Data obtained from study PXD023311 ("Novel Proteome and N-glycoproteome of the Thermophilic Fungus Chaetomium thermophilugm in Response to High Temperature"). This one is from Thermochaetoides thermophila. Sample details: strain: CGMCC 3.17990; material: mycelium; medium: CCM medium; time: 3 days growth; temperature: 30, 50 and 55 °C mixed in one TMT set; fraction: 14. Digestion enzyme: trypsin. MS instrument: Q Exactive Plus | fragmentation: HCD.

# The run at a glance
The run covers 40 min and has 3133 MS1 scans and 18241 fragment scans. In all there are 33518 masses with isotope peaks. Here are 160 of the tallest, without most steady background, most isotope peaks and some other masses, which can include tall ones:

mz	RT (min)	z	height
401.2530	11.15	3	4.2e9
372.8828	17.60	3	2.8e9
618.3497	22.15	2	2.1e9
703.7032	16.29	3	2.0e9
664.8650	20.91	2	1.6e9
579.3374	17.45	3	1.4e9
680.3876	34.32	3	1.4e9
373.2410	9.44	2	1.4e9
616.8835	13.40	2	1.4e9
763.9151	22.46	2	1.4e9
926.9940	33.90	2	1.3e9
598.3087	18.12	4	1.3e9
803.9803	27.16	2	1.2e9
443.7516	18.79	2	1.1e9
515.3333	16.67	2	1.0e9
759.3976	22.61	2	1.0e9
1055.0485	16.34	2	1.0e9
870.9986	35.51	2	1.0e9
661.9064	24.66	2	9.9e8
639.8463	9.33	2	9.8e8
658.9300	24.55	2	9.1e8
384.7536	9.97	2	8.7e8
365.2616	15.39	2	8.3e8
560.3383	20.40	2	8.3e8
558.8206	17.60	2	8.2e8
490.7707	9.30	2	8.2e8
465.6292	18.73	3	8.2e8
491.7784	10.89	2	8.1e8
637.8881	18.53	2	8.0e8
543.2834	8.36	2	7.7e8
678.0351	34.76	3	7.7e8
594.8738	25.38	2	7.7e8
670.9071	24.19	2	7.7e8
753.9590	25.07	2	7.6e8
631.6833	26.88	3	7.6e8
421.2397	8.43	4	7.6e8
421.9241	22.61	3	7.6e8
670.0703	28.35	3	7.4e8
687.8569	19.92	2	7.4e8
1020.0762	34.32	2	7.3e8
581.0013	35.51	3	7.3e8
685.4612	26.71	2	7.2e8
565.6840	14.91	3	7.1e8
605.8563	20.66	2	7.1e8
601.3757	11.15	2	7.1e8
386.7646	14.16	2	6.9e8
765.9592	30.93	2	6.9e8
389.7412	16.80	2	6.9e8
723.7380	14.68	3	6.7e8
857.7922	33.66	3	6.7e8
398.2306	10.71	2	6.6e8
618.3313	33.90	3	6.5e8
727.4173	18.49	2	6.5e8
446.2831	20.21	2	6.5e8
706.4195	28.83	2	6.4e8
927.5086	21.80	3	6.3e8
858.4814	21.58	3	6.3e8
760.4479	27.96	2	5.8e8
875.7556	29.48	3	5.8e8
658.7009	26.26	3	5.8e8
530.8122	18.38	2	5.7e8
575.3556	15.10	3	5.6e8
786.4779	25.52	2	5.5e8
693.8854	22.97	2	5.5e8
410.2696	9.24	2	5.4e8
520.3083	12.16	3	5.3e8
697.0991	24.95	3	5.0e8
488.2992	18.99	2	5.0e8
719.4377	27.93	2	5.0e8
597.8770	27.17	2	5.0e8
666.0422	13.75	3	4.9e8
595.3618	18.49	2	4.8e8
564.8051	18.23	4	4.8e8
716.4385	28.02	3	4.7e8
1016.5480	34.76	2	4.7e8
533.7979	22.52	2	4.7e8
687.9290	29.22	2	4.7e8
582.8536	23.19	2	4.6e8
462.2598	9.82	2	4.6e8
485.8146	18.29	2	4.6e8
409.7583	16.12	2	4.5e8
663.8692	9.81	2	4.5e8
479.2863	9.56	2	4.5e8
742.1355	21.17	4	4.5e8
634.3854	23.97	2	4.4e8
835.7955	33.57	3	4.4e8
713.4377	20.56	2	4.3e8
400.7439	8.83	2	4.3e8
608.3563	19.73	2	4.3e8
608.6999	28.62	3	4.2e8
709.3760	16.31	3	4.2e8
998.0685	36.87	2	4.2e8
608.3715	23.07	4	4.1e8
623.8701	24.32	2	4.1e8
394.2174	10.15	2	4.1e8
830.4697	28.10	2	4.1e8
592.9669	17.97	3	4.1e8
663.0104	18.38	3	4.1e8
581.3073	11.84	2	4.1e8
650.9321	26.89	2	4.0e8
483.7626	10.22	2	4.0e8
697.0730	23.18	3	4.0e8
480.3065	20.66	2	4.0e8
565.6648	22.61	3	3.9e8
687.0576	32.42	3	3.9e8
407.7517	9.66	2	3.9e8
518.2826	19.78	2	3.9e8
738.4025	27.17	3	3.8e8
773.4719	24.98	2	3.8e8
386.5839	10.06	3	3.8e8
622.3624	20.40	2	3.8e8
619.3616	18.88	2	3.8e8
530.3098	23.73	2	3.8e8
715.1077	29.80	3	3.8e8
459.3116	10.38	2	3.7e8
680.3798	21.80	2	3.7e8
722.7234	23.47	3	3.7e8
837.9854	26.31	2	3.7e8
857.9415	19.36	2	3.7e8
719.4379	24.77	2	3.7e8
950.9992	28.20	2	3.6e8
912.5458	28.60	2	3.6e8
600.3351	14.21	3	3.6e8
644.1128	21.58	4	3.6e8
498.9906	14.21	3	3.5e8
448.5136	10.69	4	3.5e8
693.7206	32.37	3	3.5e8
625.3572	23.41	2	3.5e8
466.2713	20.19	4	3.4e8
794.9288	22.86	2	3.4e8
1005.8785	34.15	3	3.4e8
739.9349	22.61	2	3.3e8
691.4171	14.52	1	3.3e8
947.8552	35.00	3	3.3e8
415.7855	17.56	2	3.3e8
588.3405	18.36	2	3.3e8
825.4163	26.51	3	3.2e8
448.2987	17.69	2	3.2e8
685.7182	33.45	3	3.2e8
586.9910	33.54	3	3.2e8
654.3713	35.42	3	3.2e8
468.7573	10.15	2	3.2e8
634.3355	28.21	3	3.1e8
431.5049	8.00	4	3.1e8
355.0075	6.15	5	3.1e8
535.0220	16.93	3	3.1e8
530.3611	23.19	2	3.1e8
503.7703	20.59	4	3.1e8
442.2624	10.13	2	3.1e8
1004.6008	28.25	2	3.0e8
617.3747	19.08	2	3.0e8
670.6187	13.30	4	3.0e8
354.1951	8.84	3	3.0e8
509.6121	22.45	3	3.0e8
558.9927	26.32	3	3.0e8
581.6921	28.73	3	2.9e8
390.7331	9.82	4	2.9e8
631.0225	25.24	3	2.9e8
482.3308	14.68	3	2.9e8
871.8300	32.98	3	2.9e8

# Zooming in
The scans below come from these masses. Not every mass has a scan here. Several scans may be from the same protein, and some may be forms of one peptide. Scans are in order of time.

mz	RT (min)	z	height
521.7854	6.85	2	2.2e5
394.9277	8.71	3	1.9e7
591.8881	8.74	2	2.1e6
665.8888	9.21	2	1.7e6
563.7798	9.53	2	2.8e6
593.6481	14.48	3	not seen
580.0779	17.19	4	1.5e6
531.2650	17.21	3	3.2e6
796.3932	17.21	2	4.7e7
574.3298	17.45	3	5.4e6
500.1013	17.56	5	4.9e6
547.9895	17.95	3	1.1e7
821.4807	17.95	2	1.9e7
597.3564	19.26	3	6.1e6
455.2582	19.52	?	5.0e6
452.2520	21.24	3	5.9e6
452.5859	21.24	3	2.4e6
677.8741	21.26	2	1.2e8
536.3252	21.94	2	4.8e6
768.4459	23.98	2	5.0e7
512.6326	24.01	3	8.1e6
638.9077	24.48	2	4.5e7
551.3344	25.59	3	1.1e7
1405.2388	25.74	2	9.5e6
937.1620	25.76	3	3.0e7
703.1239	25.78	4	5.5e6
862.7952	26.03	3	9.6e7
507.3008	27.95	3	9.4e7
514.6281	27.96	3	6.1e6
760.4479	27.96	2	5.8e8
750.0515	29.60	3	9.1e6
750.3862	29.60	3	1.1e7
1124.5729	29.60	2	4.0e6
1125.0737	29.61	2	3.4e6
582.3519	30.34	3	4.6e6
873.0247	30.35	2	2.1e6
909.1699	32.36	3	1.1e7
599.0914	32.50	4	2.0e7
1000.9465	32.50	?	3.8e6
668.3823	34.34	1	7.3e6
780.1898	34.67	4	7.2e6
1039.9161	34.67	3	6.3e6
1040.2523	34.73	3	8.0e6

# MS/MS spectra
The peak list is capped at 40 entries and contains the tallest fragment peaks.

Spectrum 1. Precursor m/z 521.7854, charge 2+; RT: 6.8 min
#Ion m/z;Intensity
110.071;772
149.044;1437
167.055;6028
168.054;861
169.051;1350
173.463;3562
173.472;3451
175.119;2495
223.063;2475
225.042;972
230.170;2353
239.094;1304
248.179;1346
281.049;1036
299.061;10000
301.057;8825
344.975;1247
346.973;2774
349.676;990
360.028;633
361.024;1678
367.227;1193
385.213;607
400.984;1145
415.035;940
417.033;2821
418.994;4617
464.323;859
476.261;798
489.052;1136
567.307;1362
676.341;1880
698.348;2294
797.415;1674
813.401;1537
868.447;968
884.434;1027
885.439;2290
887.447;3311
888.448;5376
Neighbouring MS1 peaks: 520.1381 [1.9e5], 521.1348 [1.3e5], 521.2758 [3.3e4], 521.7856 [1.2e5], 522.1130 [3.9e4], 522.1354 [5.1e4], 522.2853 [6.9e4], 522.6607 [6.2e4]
Ion assignments:
mz,ion
175.12,y1
476.26,y4
676.34,y6
367.23,b1
567.31,b3
698.35,b4
349.68,b4 2+
797.42,b5
868.45,b6
110.07,imm. H
230.17,intact tag
Peptide: (+229.16)-HAEMVAR (strong, 95%)
Source protein: Putative lipoate-protein ligase A (CTHT_0015490, G0S203, Chaetomium thermophilum)

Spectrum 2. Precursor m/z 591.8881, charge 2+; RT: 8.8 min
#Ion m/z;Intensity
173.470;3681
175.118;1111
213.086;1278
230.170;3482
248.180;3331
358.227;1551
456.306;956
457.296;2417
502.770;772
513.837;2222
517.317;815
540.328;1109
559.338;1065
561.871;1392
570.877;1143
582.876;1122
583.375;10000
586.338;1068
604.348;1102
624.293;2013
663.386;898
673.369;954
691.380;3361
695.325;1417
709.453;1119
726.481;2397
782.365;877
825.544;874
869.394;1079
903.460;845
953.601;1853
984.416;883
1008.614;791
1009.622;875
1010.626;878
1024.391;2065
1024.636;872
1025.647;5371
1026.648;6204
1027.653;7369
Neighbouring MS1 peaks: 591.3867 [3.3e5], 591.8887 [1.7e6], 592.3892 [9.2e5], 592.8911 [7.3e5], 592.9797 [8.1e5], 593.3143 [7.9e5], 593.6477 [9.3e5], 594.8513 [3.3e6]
Ion assignments:
mz,ion
175.12,y1
726.48,y4
825.54,y5
358.23,b2
457.30,b3
456.31,b5 2+
709.45,y4-NH3
582.88,p-H2O 2+
583.38,p-NH3 2+
230.17,intact tag
Peptide: (+229.16)-GAVPK(+229.16)PR (very strong, 98%)
Source protein: Small ribosomal subunit protein mS35 mitochondrial conserved domain-containing protein (CTHT_0045060, G0S998, Chaetomium thermophilum)

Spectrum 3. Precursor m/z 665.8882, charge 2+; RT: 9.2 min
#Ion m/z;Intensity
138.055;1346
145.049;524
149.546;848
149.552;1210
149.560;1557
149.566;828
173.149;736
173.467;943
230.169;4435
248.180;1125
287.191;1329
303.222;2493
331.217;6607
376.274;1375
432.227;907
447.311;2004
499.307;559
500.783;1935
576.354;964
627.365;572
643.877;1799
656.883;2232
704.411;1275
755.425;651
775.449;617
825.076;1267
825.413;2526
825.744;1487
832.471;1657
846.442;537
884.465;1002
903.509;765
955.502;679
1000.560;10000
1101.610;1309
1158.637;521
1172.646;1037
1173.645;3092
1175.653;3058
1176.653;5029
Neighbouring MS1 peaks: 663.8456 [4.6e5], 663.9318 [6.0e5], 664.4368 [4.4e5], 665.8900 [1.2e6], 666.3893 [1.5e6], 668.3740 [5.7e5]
Ion assignments:
mz,ion
376.27,y1
447.31,y2
576.35,y3
704.41,y4
775.45,y5
832.47,y6
903.51,y7
1000.56,y8
500.78,y8 2+
331.22,b1
499.31,b3
627.37,b5
755.43,b6
884.47,b7
955.50,b8
303.22,a1
656.88,p-H2O 2+
230.17,intact tag
Peptide: (+229.16)-TPAGAQEAK(+229.16) (very strong, 99%)
Source protein: Putative RNA binding protein (CTHT_0014730, G0S1T3, Chaetomium thermophilum)

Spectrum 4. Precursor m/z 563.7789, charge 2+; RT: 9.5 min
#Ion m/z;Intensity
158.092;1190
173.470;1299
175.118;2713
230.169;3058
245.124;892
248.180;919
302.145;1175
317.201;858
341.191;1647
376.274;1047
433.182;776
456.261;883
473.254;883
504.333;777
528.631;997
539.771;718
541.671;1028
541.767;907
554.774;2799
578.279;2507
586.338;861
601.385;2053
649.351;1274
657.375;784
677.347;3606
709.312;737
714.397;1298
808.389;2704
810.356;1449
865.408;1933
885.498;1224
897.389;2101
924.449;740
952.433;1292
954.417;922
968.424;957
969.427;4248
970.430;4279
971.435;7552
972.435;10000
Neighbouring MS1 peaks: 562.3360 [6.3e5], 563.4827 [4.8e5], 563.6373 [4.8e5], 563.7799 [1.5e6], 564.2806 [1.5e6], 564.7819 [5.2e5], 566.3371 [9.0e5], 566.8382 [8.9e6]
Ion assignments:
mz,ion
175.12,y1
709.31,y6
810.36,y7
317.20,b1
578.28,b3
677.35,b4
808.39,b5
865.41,b6
952.43,b7
158.09,y1-NH3
245.12,y2-NH3
302.15,y3-NH3
433.18,y4-NH3
649.35,a4
924.45,a7
554.77,p-H2O 2+
230.17,intact tag
Peptide: (+229.16)-STC(+57.02)VMGSR (very strong, 99%)
Source protein: Acetyl-CoA hydrolase (CTHT_0015140, G0S1X1, Chaetomium thermophilum)

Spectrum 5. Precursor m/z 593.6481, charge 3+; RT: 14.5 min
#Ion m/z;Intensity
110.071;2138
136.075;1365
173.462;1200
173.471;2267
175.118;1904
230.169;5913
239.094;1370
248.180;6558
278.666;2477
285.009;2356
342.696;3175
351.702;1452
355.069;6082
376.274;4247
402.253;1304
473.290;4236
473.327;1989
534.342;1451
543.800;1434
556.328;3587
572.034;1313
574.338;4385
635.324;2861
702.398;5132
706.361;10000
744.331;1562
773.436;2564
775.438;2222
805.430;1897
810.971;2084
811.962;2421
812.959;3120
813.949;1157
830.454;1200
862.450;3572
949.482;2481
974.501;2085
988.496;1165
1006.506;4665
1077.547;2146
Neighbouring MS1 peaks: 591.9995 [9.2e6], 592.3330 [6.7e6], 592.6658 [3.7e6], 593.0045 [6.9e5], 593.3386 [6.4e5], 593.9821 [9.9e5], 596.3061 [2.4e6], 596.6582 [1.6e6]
Ion assignments:
mz,ion
175.12,y1
635.32,y5
706.36,y6
805.43,y7
862.45,y8
949.48,y9
1006.51,y10
1077.55,y11
402.25,b2
473.29,b3
574.34,b4
702.40,b5
773.44,b6
830.45,b7
974.50,b9
988.50,y10-H2O
556.33,b4-H2O
230.17,intact tag
Peptide: (+229.16)-ATATQAGSGVANQAFR (very strong, 99%)
Source protein: T-complex protein 1 subunit delta (CTHT_0054460, G0SBR0, Chaetomium thermophilum)

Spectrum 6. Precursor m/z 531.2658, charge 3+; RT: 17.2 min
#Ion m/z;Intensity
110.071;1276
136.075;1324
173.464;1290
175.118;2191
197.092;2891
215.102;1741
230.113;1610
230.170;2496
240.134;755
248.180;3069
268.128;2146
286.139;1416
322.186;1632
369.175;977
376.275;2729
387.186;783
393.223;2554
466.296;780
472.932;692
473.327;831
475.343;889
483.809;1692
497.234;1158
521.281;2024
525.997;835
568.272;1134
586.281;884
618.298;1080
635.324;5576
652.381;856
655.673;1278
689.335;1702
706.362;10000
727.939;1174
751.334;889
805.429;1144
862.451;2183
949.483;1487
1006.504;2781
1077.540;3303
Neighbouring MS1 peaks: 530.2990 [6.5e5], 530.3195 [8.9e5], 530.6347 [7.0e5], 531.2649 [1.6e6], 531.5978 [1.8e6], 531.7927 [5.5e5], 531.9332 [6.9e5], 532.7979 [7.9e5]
Against scan 5, the neutral mass is about 187.15 Da lighter. Recurring here: that scan's y1, y5, y6, y7, y8, y9, y10 and y11. Shifted by that mass: that scan's b2 to 215.10, b3 to 286.14, b4 to 387.19, b6 to 586.28.
Ion assignments:
mz,ion
175.12,y1
322.19,y2
393.22,y3
521.28,y4
635.32,y5
706.36,y6
805.43,y7
862.45,y8
949.48,y9
1006.50,y10
1077.54,y11
215.10,b2
286.14,b3
387.19,b4
586.28,b6
618.30,y5-NH3
197.09,b2-H2O
268.13,b3-H2O
369.18,b4-H2O
497.23,b5-H2O
568.27,b6-H2O
230.11,int TQ
Peptide: (+42.01)-ATATQAGSGVANQAFR (very strong, 99%)
Source protein: T-complex protein 1 subunit delta (CTHT_0054460, G0SBR0, Chaetomium thermophilum)

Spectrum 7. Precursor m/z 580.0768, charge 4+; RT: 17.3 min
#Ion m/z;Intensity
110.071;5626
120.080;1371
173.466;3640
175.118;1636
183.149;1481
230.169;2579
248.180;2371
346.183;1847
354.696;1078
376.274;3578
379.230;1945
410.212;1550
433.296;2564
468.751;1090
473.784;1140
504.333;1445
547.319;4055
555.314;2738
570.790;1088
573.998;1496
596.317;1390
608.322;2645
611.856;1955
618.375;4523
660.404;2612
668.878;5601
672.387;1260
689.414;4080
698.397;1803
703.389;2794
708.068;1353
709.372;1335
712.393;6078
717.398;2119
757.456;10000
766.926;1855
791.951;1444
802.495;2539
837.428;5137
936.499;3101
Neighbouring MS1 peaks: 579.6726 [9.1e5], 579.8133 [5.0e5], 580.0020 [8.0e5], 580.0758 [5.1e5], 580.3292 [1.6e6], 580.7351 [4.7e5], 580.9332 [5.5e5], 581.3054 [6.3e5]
Ion assignments:
mz,ion
175.12,y1
547.32,y5
660.40,y6
757.46,y7
379.23,y7 2+
473.78,b4 2+
555.31,b5 2+
611.86,b6 2+
668.88,b7 2+
712.39,b8 2+
703.39,b8-H2O 2+
110.07,imm. H
230.17,intact tag
Peptide: (+229.16)-TK(+229.16)EEYINSHPLTASLR (very strong, 99%)
Source protein: Adenylyl-sulfate kinase (CTHT_0059340, G0SEQ6, Chaetomium thermophilum)

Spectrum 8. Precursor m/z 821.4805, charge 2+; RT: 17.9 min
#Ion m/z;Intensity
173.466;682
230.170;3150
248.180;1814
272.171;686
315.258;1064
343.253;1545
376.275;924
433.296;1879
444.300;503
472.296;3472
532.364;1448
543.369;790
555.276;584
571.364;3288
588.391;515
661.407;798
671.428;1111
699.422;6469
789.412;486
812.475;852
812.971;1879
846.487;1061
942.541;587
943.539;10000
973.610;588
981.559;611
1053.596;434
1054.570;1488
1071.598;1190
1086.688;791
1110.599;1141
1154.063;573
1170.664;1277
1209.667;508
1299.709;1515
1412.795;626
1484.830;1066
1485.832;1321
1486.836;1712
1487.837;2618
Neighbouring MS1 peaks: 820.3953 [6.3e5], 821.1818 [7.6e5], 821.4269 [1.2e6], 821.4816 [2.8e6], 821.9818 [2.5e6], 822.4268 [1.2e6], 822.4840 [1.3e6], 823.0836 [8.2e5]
Ion assignments:
mz,ion
376.28,y1
433.30,y2
532.36,y3
661.41,y4
846.49,y6
943.54,y7
1071.60,y8
1170.66,y9
1299.71,y10
343.25,b1
472.30,b2
571.36,b3
699.42,b4
981.56,b7
1110.60,b8
1209.67,b9
1053.60,y8-H2O
1054.57,y8-NH3
315.26,a1
444.30,a2
543.37,a3
671.43,a4
812.48,p-H2O 2+
812.97,p-NH3 2+
230.17,intact tag
Peptide: (+229.16)-IEVQPGQEVGK(+229.16) (very strong, 99%)
Source protein: Acetyl-CoA hydrolase (CTHT_0015140, G0S1X1, Chaetomium thermophilum)

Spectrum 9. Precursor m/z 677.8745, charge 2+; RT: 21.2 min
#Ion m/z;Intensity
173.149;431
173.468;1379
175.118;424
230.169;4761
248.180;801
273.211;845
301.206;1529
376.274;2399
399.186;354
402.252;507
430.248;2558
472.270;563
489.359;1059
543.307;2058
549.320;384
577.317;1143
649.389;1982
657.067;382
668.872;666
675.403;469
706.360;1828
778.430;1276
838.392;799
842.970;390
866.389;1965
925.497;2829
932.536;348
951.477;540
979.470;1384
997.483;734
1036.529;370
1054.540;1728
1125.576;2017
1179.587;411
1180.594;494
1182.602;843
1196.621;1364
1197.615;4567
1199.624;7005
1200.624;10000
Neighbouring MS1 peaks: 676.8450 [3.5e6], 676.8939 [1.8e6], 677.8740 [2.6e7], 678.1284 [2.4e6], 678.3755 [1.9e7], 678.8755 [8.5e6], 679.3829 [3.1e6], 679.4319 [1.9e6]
Ion assignments:
mz,ion
376.27,y1
489.36,y2
649.39,y3
778.43,y4
925.50,y5
1054.54,y6
301.21,b1
430.25,b2
577.32,b3
706.36,b4
866.39,b5
979.47,b6
1036.53,y6-H2O
273.21,a1
402.25,a2
549.32,a3
838.39,a5
951.48,a6
668.87,p-H2O 2+
230.17,intact tag
Peptide: (+229.16)-AEFEC(+57.02)LK(+229.16) (very strong, 99%)
Source protein: Acetyl-CoA hydrolase (CTHT_0015140, G0S1X1, Chaetomium thermophilum)

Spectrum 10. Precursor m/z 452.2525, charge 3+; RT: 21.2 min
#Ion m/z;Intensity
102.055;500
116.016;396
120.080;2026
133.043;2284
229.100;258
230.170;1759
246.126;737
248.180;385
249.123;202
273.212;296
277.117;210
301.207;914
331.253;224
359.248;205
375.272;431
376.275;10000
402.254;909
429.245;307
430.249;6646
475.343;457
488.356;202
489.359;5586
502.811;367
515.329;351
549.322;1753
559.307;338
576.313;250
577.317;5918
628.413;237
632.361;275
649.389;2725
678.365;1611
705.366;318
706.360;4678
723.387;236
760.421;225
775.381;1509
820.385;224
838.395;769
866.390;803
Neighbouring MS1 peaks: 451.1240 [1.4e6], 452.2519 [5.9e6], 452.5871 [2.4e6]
The same neutral mass as scan 9, in a different charge state and at about the same time. Shared peaks include that scan's b1, b2, b3, b4, b5, y1, y2 and y3.
Ion assignments:
mz,ion
376.28,y1
489.36,y2
649.39,y3
301.21,b1
430.25,b2
577.32,b3
706.36,b4
866.39,b5
359.25,y1-NH3
632.36,y3-NH3
760.42,y4-H2O
559.31,b3-H2O
273.21,a1
402.25,a2
549.32,a3
678.37,a4
838.40,a5
249.12,int EF-CO
277.12,int EF
102.06,imm. E
120.08,imm. F
133.04,imm. C(cam)
230.17,intact tag
Peptide: (+229.16)-AEFEC(+57.02)LK(+229.16) (very strong, 99%)
Source protein: Acetyl-CoA hydrolase (CTHT_0015140, G0S1X1, Chaetomium thermophilum)

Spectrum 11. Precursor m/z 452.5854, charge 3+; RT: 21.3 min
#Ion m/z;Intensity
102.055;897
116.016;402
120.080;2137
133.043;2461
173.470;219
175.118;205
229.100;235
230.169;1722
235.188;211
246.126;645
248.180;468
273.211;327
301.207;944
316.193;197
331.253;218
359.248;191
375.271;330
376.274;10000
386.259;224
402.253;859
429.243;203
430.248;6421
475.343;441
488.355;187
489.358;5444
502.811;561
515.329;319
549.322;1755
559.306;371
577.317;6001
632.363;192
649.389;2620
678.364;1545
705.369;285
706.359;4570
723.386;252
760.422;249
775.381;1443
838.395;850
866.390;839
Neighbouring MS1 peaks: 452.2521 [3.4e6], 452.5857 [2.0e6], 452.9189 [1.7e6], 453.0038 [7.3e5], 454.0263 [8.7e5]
Ion assignments:
mz,ion
376.27,y1
489.36,y2
649.39,y3
301.21,b1
430.25,b2
577.32,b3
706.36,b4
866.39,b5
359.25,y1-NH3
632.36,y3-NH3
760.42,y4-H2O
559.31,b3-H2O
273.21,a1
402.25,a2
549.32,a3
678.36,a4
838.40,a5
102.06,imm. E
120.08,imm. F
133.04,imm. C(cam)
230.17,intact tag
Peptide: (+229.16)-AEFEC(+57.02)LK(+229.16) as its M+1 isotope (very strong, 99%)
Source protein: Acetyl-CoA hydrolase (CTHT_0015140, G0S1X1, Chaetomium thermophilum)

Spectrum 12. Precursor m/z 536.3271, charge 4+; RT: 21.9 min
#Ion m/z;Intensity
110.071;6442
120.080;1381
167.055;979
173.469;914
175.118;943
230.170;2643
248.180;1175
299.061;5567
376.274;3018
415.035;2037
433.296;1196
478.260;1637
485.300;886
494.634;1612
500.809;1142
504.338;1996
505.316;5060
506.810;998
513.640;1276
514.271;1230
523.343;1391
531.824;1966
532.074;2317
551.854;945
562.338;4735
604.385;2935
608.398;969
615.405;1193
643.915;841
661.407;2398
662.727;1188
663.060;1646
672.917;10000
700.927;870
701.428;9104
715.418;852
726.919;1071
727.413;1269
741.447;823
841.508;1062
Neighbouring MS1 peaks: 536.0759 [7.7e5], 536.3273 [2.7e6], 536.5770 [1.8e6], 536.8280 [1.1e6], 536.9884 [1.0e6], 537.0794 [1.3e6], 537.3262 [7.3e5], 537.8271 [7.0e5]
Ion assignments: -
Peptide: unassigned

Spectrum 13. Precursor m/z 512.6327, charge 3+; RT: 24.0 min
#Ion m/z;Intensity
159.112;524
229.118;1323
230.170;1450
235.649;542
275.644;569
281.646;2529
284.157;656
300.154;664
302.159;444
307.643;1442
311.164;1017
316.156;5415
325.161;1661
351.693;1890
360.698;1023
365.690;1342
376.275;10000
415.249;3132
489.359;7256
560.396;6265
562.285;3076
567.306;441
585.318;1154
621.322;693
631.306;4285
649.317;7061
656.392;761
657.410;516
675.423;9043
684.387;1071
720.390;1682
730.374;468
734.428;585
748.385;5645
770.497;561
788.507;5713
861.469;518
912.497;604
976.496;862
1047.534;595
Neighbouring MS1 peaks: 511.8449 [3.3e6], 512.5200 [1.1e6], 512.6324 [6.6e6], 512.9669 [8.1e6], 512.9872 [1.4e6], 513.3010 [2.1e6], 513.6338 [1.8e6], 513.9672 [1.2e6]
Ion assignments:
mz,ion
376.28,y1
489.36,y2
560.40,y3
675.42,y4
788.51,y5
415.25,b2
562.29,b3
649.32,b4
748.39,b5
861.47,b6
976.50,b7
1047.53,b8
657.41,y4-H2O
770.50,y5-H2O
585.32,b4-CH4SO
631.31,b4-H2O
684.39,b5-CH4SO
730.37,b5-H2O
912.50,b7-CH4SO
621.32,a4
720.39,a5
229.12,int LD
300.15,int LDA
230.17,intact tag
Peptide: (+229.16)-GQM(+15.99)SVLDALK(+229.16) (very strong, 99%)
Source protein: 40S ribosomal protein S12 (CTHT_0070080, G0SHH9, Chaetomium thermophilum)

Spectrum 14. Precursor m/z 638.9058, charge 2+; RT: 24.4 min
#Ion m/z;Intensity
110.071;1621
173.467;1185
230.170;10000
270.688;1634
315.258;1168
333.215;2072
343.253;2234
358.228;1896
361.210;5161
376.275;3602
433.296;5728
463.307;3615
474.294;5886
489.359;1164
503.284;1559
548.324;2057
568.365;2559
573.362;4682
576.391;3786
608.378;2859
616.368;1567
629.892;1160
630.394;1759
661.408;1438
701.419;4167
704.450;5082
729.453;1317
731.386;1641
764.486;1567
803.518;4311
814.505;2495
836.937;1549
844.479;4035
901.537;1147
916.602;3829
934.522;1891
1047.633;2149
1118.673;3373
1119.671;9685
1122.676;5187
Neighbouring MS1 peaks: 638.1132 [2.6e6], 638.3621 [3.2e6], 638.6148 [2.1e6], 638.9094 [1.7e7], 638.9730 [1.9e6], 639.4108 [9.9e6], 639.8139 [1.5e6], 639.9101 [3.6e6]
Ion assignments:
mz,ion
376.28,y1
463.31,y2
576.39,y3
704.45,y4
803.52,y5
916.60,y6
361.21,b1
474.29,b2
573.36,b3
701.42,b4
814.51,b5
901.54,b6
333.22,a1
630.39,p-NH3 2+
230.17,intact tag
Peptide: (+229.16)-MLVQLSK(+229.16) (very strong, 99%)
Source protein: T-complex protein 1 subunit delta (CTHT_0054460, G0SBR0, Chaetomium thermophilum)

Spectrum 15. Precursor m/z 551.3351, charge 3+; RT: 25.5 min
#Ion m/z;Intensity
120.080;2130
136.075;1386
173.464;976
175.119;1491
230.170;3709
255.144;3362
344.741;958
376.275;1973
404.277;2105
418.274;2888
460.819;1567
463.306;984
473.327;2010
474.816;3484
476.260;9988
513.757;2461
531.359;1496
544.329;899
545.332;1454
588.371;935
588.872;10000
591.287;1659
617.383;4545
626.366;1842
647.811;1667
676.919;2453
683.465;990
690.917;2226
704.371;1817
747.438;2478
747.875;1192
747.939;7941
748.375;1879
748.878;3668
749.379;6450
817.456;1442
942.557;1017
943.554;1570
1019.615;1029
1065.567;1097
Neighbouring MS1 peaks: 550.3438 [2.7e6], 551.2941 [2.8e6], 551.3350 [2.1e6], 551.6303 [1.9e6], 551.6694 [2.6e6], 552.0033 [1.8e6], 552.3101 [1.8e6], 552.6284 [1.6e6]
Ion assignments:
mz,ion
175.12,y1
476.26,y4
591.29,y5
704.37,y6
817.46,y7
1065.57,y9
344.74,b2 2+
418.27,b3 2+
474.82,b4 2+
531.36,b5 2+
588.87,b6 2+
617.38,b7 2+
690.92,b8 2+
255.14,y2-NH3
545.33,p-H2O 3+
120.08,imm. F
230.17,intact tag
Peptide: (+229.16)-K(+229.16)TFLIDGFPR (very strong, 99%)
Source protein: Uridylate kinase (CTHT_0054350, G0SBP9, Chaetomium thermophilum)

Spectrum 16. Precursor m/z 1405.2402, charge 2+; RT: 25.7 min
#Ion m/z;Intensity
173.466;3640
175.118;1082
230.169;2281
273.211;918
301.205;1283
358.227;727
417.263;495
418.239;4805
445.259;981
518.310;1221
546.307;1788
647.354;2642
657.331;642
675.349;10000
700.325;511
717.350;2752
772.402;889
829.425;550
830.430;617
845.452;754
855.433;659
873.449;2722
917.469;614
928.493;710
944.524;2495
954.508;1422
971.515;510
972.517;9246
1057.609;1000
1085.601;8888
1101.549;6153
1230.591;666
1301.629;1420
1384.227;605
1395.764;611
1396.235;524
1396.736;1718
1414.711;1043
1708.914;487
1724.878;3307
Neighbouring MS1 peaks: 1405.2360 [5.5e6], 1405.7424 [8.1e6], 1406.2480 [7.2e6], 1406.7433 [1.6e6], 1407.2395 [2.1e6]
Ion assignments:
mz,ion
175.12,y1
418.24,y4
717.35,y7
830.43,y8
917.47,y9
1101.55,y11
1230.59,y12
1301.63,y13
1414.71,y14
1724.88,y17
301.21,b1
358.23,b2
445.26,b3
546.31,b4
675.35,b5
772.40,b6
873.45,b7
972.52,b8
1085.60,b9
1395.76,b12
1708.91,b15
700.33,y7-NH3
855.43,b7-H2O
954.51,b8-H2O
273.21,a1
417.26,a3
518.31,a4
647.35,a5
845.45,a7
944.52,a8
1057.61,a9
1396.24,p-H2O 2+
1396.74,p-NH3 2+
230.17,intact tag
Peptide: (+229.16)-AGSTEPTVIPNVIAEPSSLPSN(+0.98)TAAR (very strong, 99%)
Source protein: Acetyl-CoA hydrolase (CTHT_0015140, G0S1X1, Chaetomium thermophilum)

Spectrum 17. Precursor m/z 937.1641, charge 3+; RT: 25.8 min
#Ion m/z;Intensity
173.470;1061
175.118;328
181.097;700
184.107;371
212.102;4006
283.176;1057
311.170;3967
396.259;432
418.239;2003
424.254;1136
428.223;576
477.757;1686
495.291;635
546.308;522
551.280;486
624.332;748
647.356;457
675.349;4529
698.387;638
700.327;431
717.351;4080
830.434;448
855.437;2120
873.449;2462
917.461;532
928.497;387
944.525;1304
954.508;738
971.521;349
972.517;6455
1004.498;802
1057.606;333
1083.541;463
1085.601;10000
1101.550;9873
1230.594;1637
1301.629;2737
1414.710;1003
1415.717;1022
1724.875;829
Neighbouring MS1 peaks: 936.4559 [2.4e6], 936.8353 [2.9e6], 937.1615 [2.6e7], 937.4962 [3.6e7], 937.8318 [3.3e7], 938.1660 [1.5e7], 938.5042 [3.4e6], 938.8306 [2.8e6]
The same neutral mass as scan 16, at another charge and at about the same time. The peaks in common include that scan's y7, y8, y9, y11, y12, y13, y14 and y17.
Ion assignments:
mz,ion
175.12,y1
418.24,y4
717.35,y7
830.43,y8
917.46,y9
1004.50,y10
1101.55,y11
551.28,y11 2+
1230.59,y12
1301.63,y13
1414.71,y14
1724.88,y17
546.31,b4
675.35,b5
873.45,b7
972.52,b8
1085.60,b9
700.33,y7-NH3
1083.54,y11-H2O
855.44,b7-H2O
954.51,b8-H2O
647.36,a5
944.53,a8
1057.61,a9
184.11,int PN-CO
212.10,int PN
311.17,int PNV
424.25,int VIPN
495.29,int PNVIA
624.33,int PNVIAE
1415.72,y14 M+1
Peptide: (+229.16)-AGSTEPTVIPNVIAEPSSLPSN(+0.98)TAAR (strong, 95%)
Source protein: Acetyl-CoA hydrolase (CTHT_0015140, G0S1X1, Chaetomium thermophilum)

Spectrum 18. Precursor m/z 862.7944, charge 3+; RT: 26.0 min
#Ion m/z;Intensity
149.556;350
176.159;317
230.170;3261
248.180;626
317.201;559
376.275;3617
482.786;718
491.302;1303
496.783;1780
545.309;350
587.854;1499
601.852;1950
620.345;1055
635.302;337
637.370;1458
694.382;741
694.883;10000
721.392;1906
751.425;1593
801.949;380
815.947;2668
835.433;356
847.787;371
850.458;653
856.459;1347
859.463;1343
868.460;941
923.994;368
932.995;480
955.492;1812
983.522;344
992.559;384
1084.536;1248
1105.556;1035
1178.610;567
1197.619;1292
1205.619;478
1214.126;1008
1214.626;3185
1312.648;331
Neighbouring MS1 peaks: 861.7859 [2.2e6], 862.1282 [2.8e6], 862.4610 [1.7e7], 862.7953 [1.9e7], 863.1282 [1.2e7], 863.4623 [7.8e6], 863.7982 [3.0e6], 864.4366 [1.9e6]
Ion assignments:
mz,ion
376.28,y1
491.30,y2
620.35,y3
721.39,y4
868.46,y5
955.49,y6
1084.54,y7
1197.62,y8
1312.65,y9
317.20,b1
635.30,b4
992.56,b5
496.78,b5 2+
545.31,b6 2+
601.85,b7 2+
637.37,b8 2+
694.88,b9 2+
751.43,b10 2+
815.95,b11 2+
859.46,b12 2+
933.00,b13 2+
983.52,b14 2+
1105.56,b16 2+
850.46,y5-H2O
923.99,b13-H2O 2+
856.46,p-H2O 3+
230.17,intact tag
Peptide: (+229.16)-STGC(+57.02)K(+229.16)PIADIESFTEDK(+229.16) as its M+1 isotope (very strong, 99%)
Source protein: T-complex protein 1 subunit delta (CTHT_0054460, G0SBR0, Chaetomium thermophilum)

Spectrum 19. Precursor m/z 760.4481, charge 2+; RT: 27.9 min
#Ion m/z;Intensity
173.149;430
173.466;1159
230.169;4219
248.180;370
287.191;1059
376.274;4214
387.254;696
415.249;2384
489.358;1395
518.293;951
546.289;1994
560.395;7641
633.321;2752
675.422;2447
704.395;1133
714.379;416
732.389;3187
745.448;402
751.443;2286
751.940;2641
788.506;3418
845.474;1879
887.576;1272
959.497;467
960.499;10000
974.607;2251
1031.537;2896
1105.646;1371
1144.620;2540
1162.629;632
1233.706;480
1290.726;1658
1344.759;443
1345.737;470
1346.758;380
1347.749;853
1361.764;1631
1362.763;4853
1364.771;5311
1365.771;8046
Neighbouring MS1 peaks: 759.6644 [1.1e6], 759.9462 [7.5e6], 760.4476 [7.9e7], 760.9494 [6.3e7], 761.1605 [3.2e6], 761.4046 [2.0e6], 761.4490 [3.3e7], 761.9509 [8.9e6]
Compared with scan 13, this peptide measures about 15.99 Da lighter. Recurring here: that scan's b2, y1, y2, y3, y4 and y5. Moved by the same mass: that scan's b3 to 546.29, b4 to 633.32, b5 to 732.39, b6 to 845.47, b7 to 960.50.
Ion assignments:
mz,ion
376.27,y1
489.36,y2
560.40,y3
675.42,y4
788.51,y5
887.58,y6
974.61,y7
1105.65,y8
1233.71,y9
287.19,b1
415.25,b2
546.29,b3
633.32,b4
732.39,b5
845.47,b6
960.50,b7
1031.54,b8
1144.62,b9
714.38,b5-H2O
387.25,a2
518.29,a3
704.40,a5
751.44,p-H2O 2+
751.94,p-NH3 2+
230.17,intact tag
Peptide: (+229.16)-GQMSVLDALK(+229.16) (very strong, 99%)
Source protein: 40S ribosomal protein S12 (CTHT_0070080, G0SHH9, Chaetomium thermophilum)

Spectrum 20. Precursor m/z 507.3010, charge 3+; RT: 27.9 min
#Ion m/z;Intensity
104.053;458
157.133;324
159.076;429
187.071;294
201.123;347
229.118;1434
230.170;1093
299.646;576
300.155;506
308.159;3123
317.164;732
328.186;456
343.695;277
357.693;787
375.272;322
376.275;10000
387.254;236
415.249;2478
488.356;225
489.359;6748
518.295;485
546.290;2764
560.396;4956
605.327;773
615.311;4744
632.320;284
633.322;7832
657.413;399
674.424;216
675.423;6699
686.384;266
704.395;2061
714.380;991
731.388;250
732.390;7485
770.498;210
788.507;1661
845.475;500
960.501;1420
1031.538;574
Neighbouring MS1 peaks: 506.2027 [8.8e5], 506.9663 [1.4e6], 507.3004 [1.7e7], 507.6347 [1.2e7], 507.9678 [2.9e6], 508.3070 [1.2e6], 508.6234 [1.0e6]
The same neutral mass as scan 19, in a different charge state and at about the same time. Recurring here: that scan's b6, b7, b8, y1, y2, y3, y4 and y5.
Ion assignments:
mz,ion
376.28,y1
489.36,y2
560.40,y3
675.42,y4
788.51,y5
415.25,b2
546.29,b3
633.32,b4
732.39,b5
845.48,b6
960.50,b7
1031.54,b8
657.41,y4-H2O
770.50,y5-H2O
615.31,b4-H2O
714.38,b5-H2O
387.25,a2
518.30,a3
605.33,a4
704.40,a5
159.08,int DA-CO
187.07,int DA
201.12,int LD-CO
229.12,int LD
300.16,int LDA
328.19,int VLD
104.05,imm. M
230.17,intact tag
Peptide: (+229.16)-GQMSVLDALK(+229.16) (very strong, 99%)
Source protein: 40S ribosomal protein S12 (CTHT_0070080, G0SHH9, Chaetomium thermophilum)

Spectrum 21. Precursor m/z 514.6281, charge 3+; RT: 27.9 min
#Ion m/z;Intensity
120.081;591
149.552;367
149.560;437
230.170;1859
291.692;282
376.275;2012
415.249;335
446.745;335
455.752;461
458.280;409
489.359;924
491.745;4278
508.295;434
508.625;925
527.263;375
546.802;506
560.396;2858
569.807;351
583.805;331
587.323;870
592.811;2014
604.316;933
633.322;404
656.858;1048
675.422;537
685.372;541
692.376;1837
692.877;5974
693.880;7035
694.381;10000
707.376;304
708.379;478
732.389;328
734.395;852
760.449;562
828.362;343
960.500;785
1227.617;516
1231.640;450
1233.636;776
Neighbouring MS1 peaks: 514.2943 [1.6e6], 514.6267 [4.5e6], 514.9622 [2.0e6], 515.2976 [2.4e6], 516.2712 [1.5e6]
Ion assignments:
mz,ion
376.28,y1
489.36,y2
560.40,y3
415.25,b2
633.32,b4
732.39,b5
508.63,p-H2O 3+
230.17,intact tag
Peptide: (+229.16)-GQMSVLDALK(+229.16) plus a sodium ion in place of a proton (+21.982 Da), site not determined (weak, 40%)
Source protein: 40S ribosomal protein S12 (CTHT_0070080, G0SHH9, Chaetomium thermophilum), if the peptide is right

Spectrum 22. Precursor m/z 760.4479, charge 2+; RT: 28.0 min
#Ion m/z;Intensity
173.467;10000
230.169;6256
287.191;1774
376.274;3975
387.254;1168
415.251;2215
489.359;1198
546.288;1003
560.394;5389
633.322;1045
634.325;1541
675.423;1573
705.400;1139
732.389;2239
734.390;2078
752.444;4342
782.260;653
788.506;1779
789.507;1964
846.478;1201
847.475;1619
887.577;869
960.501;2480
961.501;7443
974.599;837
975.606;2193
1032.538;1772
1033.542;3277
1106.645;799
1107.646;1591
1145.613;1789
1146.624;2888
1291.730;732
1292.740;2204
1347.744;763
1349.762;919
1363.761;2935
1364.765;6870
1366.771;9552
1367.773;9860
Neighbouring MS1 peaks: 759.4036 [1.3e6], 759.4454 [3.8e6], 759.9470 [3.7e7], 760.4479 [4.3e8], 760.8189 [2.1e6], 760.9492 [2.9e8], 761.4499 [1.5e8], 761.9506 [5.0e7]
The same neutral mass as scan 20, in a different charge state and at about the same time. The peaks in common include that scan's b4, b5, b7, y1, y2, y3, y4 and y5.
Ion assignments:
mz,ion
376.27,y1
489.36,y2
560.39,y3
675.42,y4
788.51,y5
887.58,y6
974.60,y7
287.19,b1
415.25,b2
546.29,b3
633.32,b4
732.39,b5
960.50,b7
387.25,a2
230.17,intact tag
Peptide: (+229.16)-GQMSVLDALK(+229.16) (very strong, 99%)
Source protein: 40S ribosomal protein S12 (CTHT_0070080, G0SHH9, Chaetomium thermophilum)

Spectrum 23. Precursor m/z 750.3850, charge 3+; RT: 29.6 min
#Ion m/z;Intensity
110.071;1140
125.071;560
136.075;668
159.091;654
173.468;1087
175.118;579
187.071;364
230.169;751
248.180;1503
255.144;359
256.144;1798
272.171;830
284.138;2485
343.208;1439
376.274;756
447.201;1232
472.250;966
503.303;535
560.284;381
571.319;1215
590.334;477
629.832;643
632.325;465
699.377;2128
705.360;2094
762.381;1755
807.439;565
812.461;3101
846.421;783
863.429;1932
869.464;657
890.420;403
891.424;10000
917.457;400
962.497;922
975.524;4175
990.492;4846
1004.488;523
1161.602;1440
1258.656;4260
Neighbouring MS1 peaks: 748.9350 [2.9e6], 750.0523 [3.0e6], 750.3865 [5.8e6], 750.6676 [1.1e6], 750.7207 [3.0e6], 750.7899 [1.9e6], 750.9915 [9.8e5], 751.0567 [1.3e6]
Ion assignments:
mz,ion
175.12,y1
272.17,y2
343.21,y3
472.25,y4
571.32,y5
699.38,y6
812.46,y7
975.52,y8
1161.60,y9
1258.66,y10
629.83,y10 2+
503.30,b3
590.33,b4
705.36,b5
762.38,b6
891.42,b7
990.49,b8
255.14,y2-NH3
863.43,a7
962.50,a8
187.07,int GE
256.14,int PW-CO
284.14,int PW
447.20,int PWY
560.28,int PWYL
136.08,imm. Y
159.09,imm. W
230.17,intact tag
Peptide: (+229.16)-ATTSDGEVPWYLQVEAPR as its M+1 isotope (very strong, 99%)
Source protein: ATPase synthesis protein 25 (CTHT_0035570, G0S6Z3, Chaetomium thermophilum)

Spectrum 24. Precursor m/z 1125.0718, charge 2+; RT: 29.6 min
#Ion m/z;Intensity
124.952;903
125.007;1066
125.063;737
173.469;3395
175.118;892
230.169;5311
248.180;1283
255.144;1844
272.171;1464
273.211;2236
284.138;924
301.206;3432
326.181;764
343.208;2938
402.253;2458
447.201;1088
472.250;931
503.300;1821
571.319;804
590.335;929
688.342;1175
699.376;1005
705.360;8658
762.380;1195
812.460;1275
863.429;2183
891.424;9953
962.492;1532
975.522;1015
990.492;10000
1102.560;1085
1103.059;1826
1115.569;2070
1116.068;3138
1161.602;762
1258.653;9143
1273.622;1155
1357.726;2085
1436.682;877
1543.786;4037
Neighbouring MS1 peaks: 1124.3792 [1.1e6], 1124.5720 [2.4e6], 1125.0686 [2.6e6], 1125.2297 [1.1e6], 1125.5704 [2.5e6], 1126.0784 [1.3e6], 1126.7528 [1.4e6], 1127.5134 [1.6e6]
Ion assignments:
mz,ion
175.12,y1
272.17,y2
343.21,y3
472.25,y4
571.32,y5
699.38,y6
812.46,y7
975.52,y8
1161.60,y9
1258.65,y10
1357.73,y11
1543.79,y13
301.21,b1
402.25,b2
503.30,b3
590.34,b4
705.36,b5
762.38,b6
891.42,b7
990.49,b8
1273.62,b10
1436.68,b11
255.14,y2-NH3
326.18,y3-NH3
273.21,a1
863.43,a7
962.49,a8
1115.57,p-H2O 2+
1116.07,p-NH3 2+
284.14,int PW
447.20,int PWY
688.34,int PWYLQ
230.17,intact tag
Peptide: (+229.16)-ATTSDGEVPWYLQVEAPR as its M+1 isotope (very strong, 99%)
Source protein: ATPase synthesis protein 25 (CTHT_0035570, G0S6Z3, Chaetomium thermophilum)

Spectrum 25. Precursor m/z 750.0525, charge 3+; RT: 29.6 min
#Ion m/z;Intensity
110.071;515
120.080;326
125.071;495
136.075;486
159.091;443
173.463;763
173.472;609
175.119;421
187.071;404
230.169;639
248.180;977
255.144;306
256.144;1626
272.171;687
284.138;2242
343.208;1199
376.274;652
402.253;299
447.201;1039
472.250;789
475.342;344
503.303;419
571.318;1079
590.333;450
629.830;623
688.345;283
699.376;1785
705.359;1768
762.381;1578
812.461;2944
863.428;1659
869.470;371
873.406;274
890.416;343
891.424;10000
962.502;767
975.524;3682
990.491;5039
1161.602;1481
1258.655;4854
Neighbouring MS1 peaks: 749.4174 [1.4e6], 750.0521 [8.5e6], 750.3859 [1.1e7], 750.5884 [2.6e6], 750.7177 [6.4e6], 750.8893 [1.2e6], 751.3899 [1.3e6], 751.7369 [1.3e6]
Ion assignments:
mz,ion
175.12,y1
272.17,y2
343.21,y3
472.25,y4
571.32,y5
699.38,y6
812.46,y7
975.52,y8
1161.60,y9
1258.66,y10
629.83,y10 2+
402.25,b2
503.30,b3
590.33,b4
705.36,b5
762.38,b6
891.42,b7
990.49,b8
255.14,y2-NH3
873.41,b7-H2O
863.43,a7
962.50,a8
187.07,int GE
256.14,int PW-CO
284.14,int PW
447.20,int PWY
688.35,int PWYLQ
136.08,imm. Y
159.09,imm. W
230.17,intact tag
Peptide: (+229.16)-ATTSDGEVPWYLQVEAPR (very strong, 99%)
Source protein: ATPase synthesis protein 25 (CTHT_0035570, G0S6Z3, Chaetomium thermophilum)

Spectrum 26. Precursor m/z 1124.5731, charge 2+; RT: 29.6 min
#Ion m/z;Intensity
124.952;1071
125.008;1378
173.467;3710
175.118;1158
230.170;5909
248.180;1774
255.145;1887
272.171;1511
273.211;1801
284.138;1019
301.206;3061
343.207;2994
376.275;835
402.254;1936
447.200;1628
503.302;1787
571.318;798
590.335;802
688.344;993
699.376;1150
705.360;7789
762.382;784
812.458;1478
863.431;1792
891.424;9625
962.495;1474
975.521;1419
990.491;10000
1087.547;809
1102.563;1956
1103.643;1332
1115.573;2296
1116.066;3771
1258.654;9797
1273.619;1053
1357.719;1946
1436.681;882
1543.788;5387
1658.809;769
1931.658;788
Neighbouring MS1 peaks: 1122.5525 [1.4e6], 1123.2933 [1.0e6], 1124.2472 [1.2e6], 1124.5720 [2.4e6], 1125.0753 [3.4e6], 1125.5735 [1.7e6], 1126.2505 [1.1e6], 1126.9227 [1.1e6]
The same neutral mass as scan 25, at another charge and at about the same time. The peaks in common include scan 25's y1, y2, y3, y5, y6, y7, y8 and y10.
Ion assignments:
mz,ion
175.12,y1
272.17,y2
343.21,y3
571.32,y5
699.38,y6
812.46,y7
975.52,y8
1258.65,y10
1357.72,y11
1543.79,y13
1658.81,y14
301.21,b1
402.25,b2
503.30,b3
590.34,b4
705.36,b5
762.38,b6
891.42,b7
990.49,b8
1087.55,b9
1273.62,b10
1436.68,b11
255.15,y2-NH3
273.21,a1
863.43,a7
962.50,a8
1115.57,p-H2O 2+
1116.07,p-NH3 2+
284.14,int PW
447.20,int PWY
688.34,int PWYLQ
230.17,intact tag
Peptide: (+229.16)-ATTSDGEVPWYLQVEAPR (very strong, 99%)
Source protein: ATPase synthesis protein 25 (CTHT_0035570, G0S6Z3, Chaetomium thermophilum)

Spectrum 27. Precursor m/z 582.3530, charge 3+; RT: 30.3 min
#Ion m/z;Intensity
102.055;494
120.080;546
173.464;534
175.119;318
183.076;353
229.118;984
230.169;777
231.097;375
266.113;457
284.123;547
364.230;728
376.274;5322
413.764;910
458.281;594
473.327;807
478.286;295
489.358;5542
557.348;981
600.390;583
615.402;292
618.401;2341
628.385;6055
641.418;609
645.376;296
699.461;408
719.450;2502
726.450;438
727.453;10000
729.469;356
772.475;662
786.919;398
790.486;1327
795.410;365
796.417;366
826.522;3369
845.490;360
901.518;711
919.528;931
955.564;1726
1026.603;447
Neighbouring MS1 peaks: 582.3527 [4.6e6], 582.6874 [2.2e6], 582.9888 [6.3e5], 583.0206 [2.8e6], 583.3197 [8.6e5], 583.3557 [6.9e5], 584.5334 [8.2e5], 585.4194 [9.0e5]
Ion assignments:
mz,ion
376.27,y1
489.36,y2
618.40,y3
719.45,y4
790.49,y5
919.53,y6
458.28,b2
557.35,b3
628.39,b4
727.45,b5
826.52,b6
955.56,b7
1026.60,b8
600.39,y3-H2O
772.48,y5-H2O
901.52,y6-H2O
699.46,a5
229.12,int VE
231.10,int TE
102.06,imm. E
230.17,intact tag
Peptide: (+229.16)-LDVAVVEATEIK(+229.16) (very strong, 99%)
Source protein: Acetyl-CoA hydrolase (CTHT_0015140, G0S1X1, Chaetomium thermophilum)

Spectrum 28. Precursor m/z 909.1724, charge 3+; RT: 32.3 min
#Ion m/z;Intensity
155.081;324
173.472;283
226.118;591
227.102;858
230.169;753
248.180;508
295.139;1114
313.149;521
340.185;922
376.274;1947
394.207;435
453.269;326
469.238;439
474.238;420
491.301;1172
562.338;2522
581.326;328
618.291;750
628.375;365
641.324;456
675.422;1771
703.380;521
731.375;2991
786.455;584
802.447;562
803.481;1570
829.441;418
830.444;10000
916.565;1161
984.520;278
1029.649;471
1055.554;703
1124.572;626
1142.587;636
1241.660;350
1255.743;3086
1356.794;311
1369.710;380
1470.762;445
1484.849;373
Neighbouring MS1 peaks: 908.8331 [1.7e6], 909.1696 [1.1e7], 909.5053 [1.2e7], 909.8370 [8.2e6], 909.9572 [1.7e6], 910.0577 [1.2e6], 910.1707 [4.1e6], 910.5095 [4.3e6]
Ion assignments:
mz,ion
376.27,y1
491.30,y2
562.34,y3
675.42,y4
803.48,y5
916.57,y6
1029.65,y7
1255.74,y9
628.38,y9 2+
1356.79,y10
1484.85,y12
474.24,b2
618.29,b4
731.38,b5
830.44,b6
984.52,b8
1055.55,b9
1142.59,b10
1241.66,b11
1369.71,b13
1470.76,b14
786.46,y5-NH3
1124.57,b10-H2O
703.38,a5
802.45,a6
155.08,int PG
226.12,int PGA
227.10,int PE
313.15,int PGAS
340.19,int PEL
453.27,int PELL
469.24,int PGASVG
581.33,int PELLQ
230.17,intact tag
Peptide: (+229.16)-EDGSIVPGASVGATPELLQLADK(+229.16) (very strong, 99%)
Source protein: Acetyl-CoA hydrolase (CTHT_0015140, G0S1X1, Chaetomium thermophilum)

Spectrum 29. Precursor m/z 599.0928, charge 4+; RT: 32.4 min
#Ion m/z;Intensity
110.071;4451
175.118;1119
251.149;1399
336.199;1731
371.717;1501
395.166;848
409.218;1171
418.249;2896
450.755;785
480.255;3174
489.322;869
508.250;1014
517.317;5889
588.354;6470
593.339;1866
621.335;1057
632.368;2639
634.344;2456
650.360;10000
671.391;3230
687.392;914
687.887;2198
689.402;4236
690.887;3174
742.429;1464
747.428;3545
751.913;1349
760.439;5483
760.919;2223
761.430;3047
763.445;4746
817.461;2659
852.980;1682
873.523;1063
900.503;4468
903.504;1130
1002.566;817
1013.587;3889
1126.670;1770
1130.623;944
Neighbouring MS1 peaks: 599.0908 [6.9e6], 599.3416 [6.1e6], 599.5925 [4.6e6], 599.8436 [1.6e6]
Ion assignments:
mz,ion
175.12,y1
409.22,y3
480.26,y4
593.34,y5
650.36,y6
763.45,y7
900.50,y8
450.76,y8 2+
1013.59,y9
1126.67,y10
632.37,y11 2+
760.92,y13 2+
817.46,y14 2+
852.98,y15 2+
903.50,y16 2+
418.25,b2
517.32,b3
588.35,b4
689.40,b5
760.44,b6
873.52,b7
1002.57,b8
1130.62,b9
634.34,b10 2+
690.89,b11 2+
747.43,b12 2+
687.89,y12-NH3 2+
751.91,y13-H2O 2+
671.39,b5-H2O
742.43,b6-H2O
489.32,a3
251.15,int HL
395.17,int EQH
508.25,int LEQH
110.07,imm. H
Peptide: (+229.16)-STVATALEQHLLHLGLAAYR (very strong, 99%)
Source protein: Adenylyl-sulfate kinase (CTHT_0059340, G0SEQ6, Chaetomium thermophilum)

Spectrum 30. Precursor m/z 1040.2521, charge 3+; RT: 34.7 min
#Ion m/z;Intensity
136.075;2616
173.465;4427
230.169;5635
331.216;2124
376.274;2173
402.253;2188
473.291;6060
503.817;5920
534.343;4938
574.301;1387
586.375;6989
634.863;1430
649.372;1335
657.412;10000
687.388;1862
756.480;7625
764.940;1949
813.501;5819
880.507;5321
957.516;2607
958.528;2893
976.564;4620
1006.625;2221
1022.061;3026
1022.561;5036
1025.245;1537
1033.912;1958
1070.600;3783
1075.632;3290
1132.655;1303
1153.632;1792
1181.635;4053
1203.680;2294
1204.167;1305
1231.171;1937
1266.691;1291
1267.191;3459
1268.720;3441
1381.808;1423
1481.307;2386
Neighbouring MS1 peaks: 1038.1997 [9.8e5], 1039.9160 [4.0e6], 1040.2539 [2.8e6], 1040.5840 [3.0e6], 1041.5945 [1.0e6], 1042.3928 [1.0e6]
Ion assignments:
mz,ion
376.27,y1
534.34,y3
649.37,y4
1006.63,y5
503.82,y5 2+
1268.72,y7
634.86,y7 2+
1381.81,y8
764.94,y9 2+
1022.06,y15 2+
1181.64,y18 2+
1231.17,y19 2+
1266.69,y20 2+
331.22,b1
402.25,b2
473.29,b3
586.38,b4
657.41,b5
756.48,b6
813.50,b7
976.56,b8
1075.63,b9
1132.66,b10
1203.68,b11
1033.91,p-H2O 3+
136.08,imm. Y
230.17,intact tag
1022.56,y15 2+ M+1
1267.19,y20 2+ M+1
Peptide: (+229.16)-TAALAVGYVGAGTVEFIFDK(+229.16)DTGK(+229.16) as its M+1 isotope (very strong, 99%)
Source protein: Acetyl-CoA hydrolase (CTHT_0015140, G0S1X1, Chaetomium thermophilum)

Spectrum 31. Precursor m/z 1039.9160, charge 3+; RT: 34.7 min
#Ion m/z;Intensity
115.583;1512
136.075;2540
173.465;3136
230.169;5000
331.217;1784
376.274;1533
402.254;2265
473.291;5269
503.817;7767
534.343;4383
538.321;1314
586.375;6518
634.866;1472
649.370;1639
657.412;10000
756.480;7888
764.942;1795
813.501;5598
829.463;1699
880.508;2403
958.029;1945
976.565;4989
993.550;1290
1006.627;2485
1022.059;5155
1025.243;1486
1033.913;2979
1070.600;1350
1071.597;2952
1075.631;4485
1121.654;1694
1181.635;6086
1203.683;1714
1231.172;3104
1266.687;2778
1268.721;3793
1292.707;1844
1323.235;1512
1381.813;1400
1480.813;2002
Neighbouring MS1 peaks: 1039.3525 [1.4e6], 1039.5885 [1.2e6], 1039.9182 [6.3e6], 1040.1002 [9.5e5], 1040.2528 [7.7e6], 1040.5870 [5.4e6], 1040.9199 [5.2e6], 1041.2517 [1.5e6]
Ion assignments:
mz,ion
376.27,y1
534.34,y3
649.37,y4
1006.63,y5
503.82,y5 2+
1121.65,y6
1268.72,y7
634.87,y7 2+
1381.81,y8
764.94,y9 2+
829.46,y10 2+
958.03,y13 2+
993.55,y14 2+
1022.06,y15 2+
1071.60,y16 2+
1181.64,y18 2+
1231.17,y19 2+
1266.69,y20 2+
1323.24,y21 2+
331.22,b1
402.25,b2
473.29,b3
586.38,b4
657.41,b5
756.48,b6
813.50,b7
976.57,b8
1075.63,b9
1203.68,b11
1292.71,b21 2+
1033.91,p-H2O 3+
136.08,imm. Y
230.17,intact tag
Peptide: (+229.16)-TAALAVGYVGAGTVEFIFDK(+229.16)DTGK(+229.16) (very strong, 99%)
Source protein: Acetyl-CoA hydrolase (CTHT_0015140, G0S1X1, Chaetomium thermophilum)

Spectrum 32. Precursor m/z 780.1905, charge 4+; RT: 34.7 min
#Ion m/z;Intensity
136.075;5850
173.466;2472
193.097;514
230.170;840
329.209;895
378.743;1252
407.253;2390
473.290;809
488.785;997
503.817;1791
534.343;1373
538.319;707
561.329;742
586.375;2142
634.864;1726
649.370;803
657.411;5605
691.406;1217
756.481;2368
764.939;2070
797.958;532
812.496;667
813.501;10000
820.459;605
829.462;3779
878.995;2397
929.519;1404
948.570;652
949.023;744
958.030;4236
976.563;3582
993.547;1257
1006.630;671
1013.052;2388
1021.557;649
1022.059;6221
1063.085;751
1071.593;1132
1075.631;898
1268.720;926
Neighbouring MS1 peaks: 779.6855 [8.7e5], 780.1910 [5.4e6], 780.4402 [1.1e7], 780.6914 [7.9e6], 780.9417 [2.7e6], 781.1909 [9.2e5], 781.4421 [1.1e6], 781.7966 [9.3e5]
Same neutral mass as scan 31, in a different charge state and at about the same time. Recurring here: that scan's y7, y7 2+, y9 2+, y10 2+, y13 2+, y14 2+, y15 2+ and y16 2+.
Ion assignments:
mz,ion
534.34,y3
649.37,y4
1006.63,y5
503.82,y5 2+
561.33,y6 2+
1268.72,y7
634.86,y7 2+
691.41,y8 2+
764.94,y9 2+
829.46,y10 2+
879.00,y11 2+
929.52,y12 2+
958.03,y13 2+
993.55,y14 2+
1022.06,y15 2+
1071.59,y16 2+
473.29,b3
586.38,b4
657.41,b5
756.48,b6
813.50,b7
976.56,b8
1075.63,b9
820.46,y10-H2O 2+
949.02,y13-H2O 2+
1013.05,y15-H2O 2+
1063.09,y16-NH3 2+
948.57,a8
136.08,imm. Y
230.17,intact tag
Peptide: (+229.16)-TAALAVGYVGAGTVEFIFDK(+229.16)DTGK(+229.16) (very strong, 99%)
Source protein: Acetyl-CoA hydrolase (CTHT_0015140, G0S1X1, Chaetomium thermophilum)

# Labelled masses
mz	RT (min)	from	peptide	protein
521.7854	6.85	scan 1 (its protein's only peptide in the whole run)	(+229.16)-HAEMVAR	Putative lipoate-protein ligase A (G0S203) (rests on one peptide)
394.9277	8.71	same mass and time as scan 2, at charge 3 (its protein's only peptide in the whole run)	(+229.16)-GAVPK(+229.16)PR	Small ribosomal subunit protein mS35 mitochondrial conserved domain-containing protein (G0S998) (rests on one peptide)
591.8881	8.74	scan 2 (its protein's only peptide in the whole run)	(+229.16)-GAVPK(+229.16)PR	Small ribosomal subunit protein mS35 mitochondrial conserved domain-containing protein (G0S998) (rests on one peptide)
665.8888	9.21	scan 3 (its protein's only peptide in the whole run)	(+229.16)-TPAGAQEAK(+229.16)	Putative RNA binding protein (G0S1T3) (rests on one peptide)
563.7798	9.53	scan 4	(+229.16)-STC(+57.02)VMGSR	Acetyl-CoA hydrolase (G0S1X1)
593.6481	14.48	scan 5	(+229.16)-ATATQAGSGVANQAFR	T-complex protein 1 subunit delta (G0SBR0)
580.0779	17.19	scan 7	(+229.16)-TK(+229.16)EEYINSHPLTASLR	Adenylyl-sulfate kinase (G0SEQ6)
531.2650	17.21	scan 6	(+42.01)-ATATQAGSGVANQAFR	T-complex protein 1 subunit delta (G0SBR0)
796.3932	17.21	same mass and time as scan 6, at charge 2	(+42.01)-ATATQAGSGVANQAFR	T-complex protein 1 subunit delta (G0SBR0)
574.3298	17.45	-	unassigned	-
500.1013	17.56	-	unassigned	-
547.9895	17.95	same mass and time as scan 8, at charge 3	(+229.16)-IEVQPGQEVGK(+229.16)	Acetyl-CoA hydrolase (G0S1X1)
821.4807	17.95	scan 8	(+229.16)-IEVQPGQEVGK(+229.16)	Acetyl-CoA hydrolase (G0S1X1)
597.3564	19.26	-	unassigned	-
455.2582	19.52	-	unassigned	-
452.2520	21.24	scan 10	(+229.16)-AEFEC(+57.02)LK(+229.16)	Acetyl-CoA hydrolase (G0S1X1)
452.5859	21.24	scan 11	(+229.16)-AEFEC(+57.02)LK(+229.16) as its M+1 isotope	Acetyl-CoA hydrolase (G0S1X1)
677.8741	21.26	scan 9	(+229.16)-AEFEC(+57.02)LK(+229.16)	Acetyl-CoA hydrolase (G0S1X1)
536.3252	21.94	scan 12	unassigned	-
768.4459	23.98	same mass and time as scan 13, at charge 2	(+229.16)-GQM(+15.99)SVLDALK(+229.16)	40S ribosomal protein S12 (G0SHH9)
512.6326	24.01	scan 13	(+229.16)-GQM(+15.99)SVLDALK(+229.16)	40S ribosomal protein S12 (G0SHH9)
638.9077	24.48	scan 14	(+229.16)-MLVQLSK(+229.16)	T-complex protein 1 subunit delta (G0SBR0)
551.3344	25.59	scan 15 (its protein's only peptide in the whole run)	(+229.16)-K(+229.16)TFLIDGFPR	Uridylate kinase (G0SBP9) (rests on one peptide)
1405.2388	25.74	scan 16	(+229.16)-AGSTEPTVIPNVIAEPSSLPSN(+0.98)TAAR	Acetyl-CoA hydrolase (G0S1X1)
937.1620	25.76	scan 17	(+229.16)-AGSTEPTVIPNVIAEPSSLPSN(+0.98)TAAR	Acetyl-CoA hydrolase (G0S1X1)
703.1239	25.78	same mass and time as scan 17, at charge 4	(+229.16)-AGSTEPTVIPNVIAEPSSLPSN(+0.98)TAAR	Acetyl-CoA hydrolase (G0S1X1)
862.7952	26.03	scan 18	(+229.16)-STGC(+57.02)K(+229.16)PIADIESFTEDK(+229.16) as its M+1 isotope	T-complex protein 1 subunit delta (G0SBR0)
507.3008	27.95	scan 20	(+229.16)-GQMSVLDALK(+229.16)	40S ribosomal protein S12 (G0SHH9)
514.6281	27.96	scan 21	(+229.16)-GQMSVLDALK(+229.16) with a sodium ion in place of a proton (+21.982 Da) (unlocalised) (only a guess)	40S ribosomal protein S12 (G0SHH9), if the peptide is right
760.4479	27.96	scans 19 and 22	(+229.16)-GQMSVLDALK(+229.16)	40S ribosomal protein S12 (G0SHH9)
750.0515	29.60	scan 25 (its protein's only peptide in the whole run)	(+229.16)-ATTSDGEVPWYLQVEAPR	ATPase synthesis protein 25 (G0S6Z3) (rests on one peptide)
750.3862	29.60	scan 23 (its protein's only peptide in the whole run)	(+229.16)-ATTSDGEVPWYLQVEAPR as its M+1 isotope	ATPase synthesis protein 25 (G0S6Z3) (rests on one peptide)
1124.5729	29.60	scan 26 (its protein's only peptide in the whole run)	(+229.16)-ATTSDGEVPWYLQVEAPR	ATPase synthesis protein 25 (G0S6Z3) (rests on one peptide)
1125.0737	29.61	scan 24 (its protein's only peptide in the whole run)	(+229.16)-ATTSDGEVPWYLQVEAPR as its M+1 isotope	ATPase synthesis protein 25 (G0S6Z3) (rests on one peptide)
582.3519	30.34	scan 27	(+229.16)-LDVAVVEATEIK(+229.16)	Acetyl-CoA hydrolase (G0S1X1)
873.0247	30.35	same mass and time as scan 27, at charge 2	(+229.16)-LDVAVVEATEIK(+229.16)	Acetyl-CoA hydrolase (G0S1X1)
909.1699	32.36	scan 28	(+229.16)-EDGSIVPGASVGATPELLQLADK(+229.16)	Acetyl-CoA hydrolase (G0S1X1)
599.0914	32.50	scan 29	(+229.16)-STVATALEQHLLHLGLAAYR	Adenylyl-sulfate kinase (G0SEQ6)
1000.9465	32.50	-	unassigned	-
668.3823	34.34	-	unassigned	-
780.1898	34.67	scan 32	(+229.16)-TAALAVGYVGAGTVEFIFDK(+229.16)DTGK(+229.16)	Acetyl-CoA hydrolase (G0S1X1)
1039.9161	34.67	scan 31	(+229.16)-TAALAVGYVGAGTVEFIFDK(+229.16)DTGK(+229.16)	Acetyl-CoA hydrolase (G0S1X1)
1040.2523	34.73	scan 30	(+229.16)-TAALAVGYVGAGTVEFIFDK(+229.16)DTGK(+229.16) as its M+1 isotope	Acetyl-CoA hydrolase (G0S1X1)

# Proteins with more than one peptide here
- Scans 4, 8, 9, 10, 11, 16, 17, 27, 28, 30, 31 and 32: 7 peptides of Acetyl-CoA hydrolase (CTHT_0015140, G0S1X1, Chaetomium thermophilum). These scans cover residues 142-176, 384-391, 487-493, 953-976, 1236-1261 and 1337-1347 of its 1587 residues.
- Scans 5, 6, 14 and 18: 3 peptides of T-complex protein 1 subunit delta (CTHT_0054460, G0SBR0, Chaetomium thermophilum). These scans cover residues 2-17, 106-112 and 357-373 of its 557 residues.
- Scans 7 and 29: 2 peptides of Adenylyl-sulfate kinase (CTHT_0059340, G0SEQ6, Chaetomium thermophilum). These scans cover residues 26-41 and 273-292 of its 445 residues.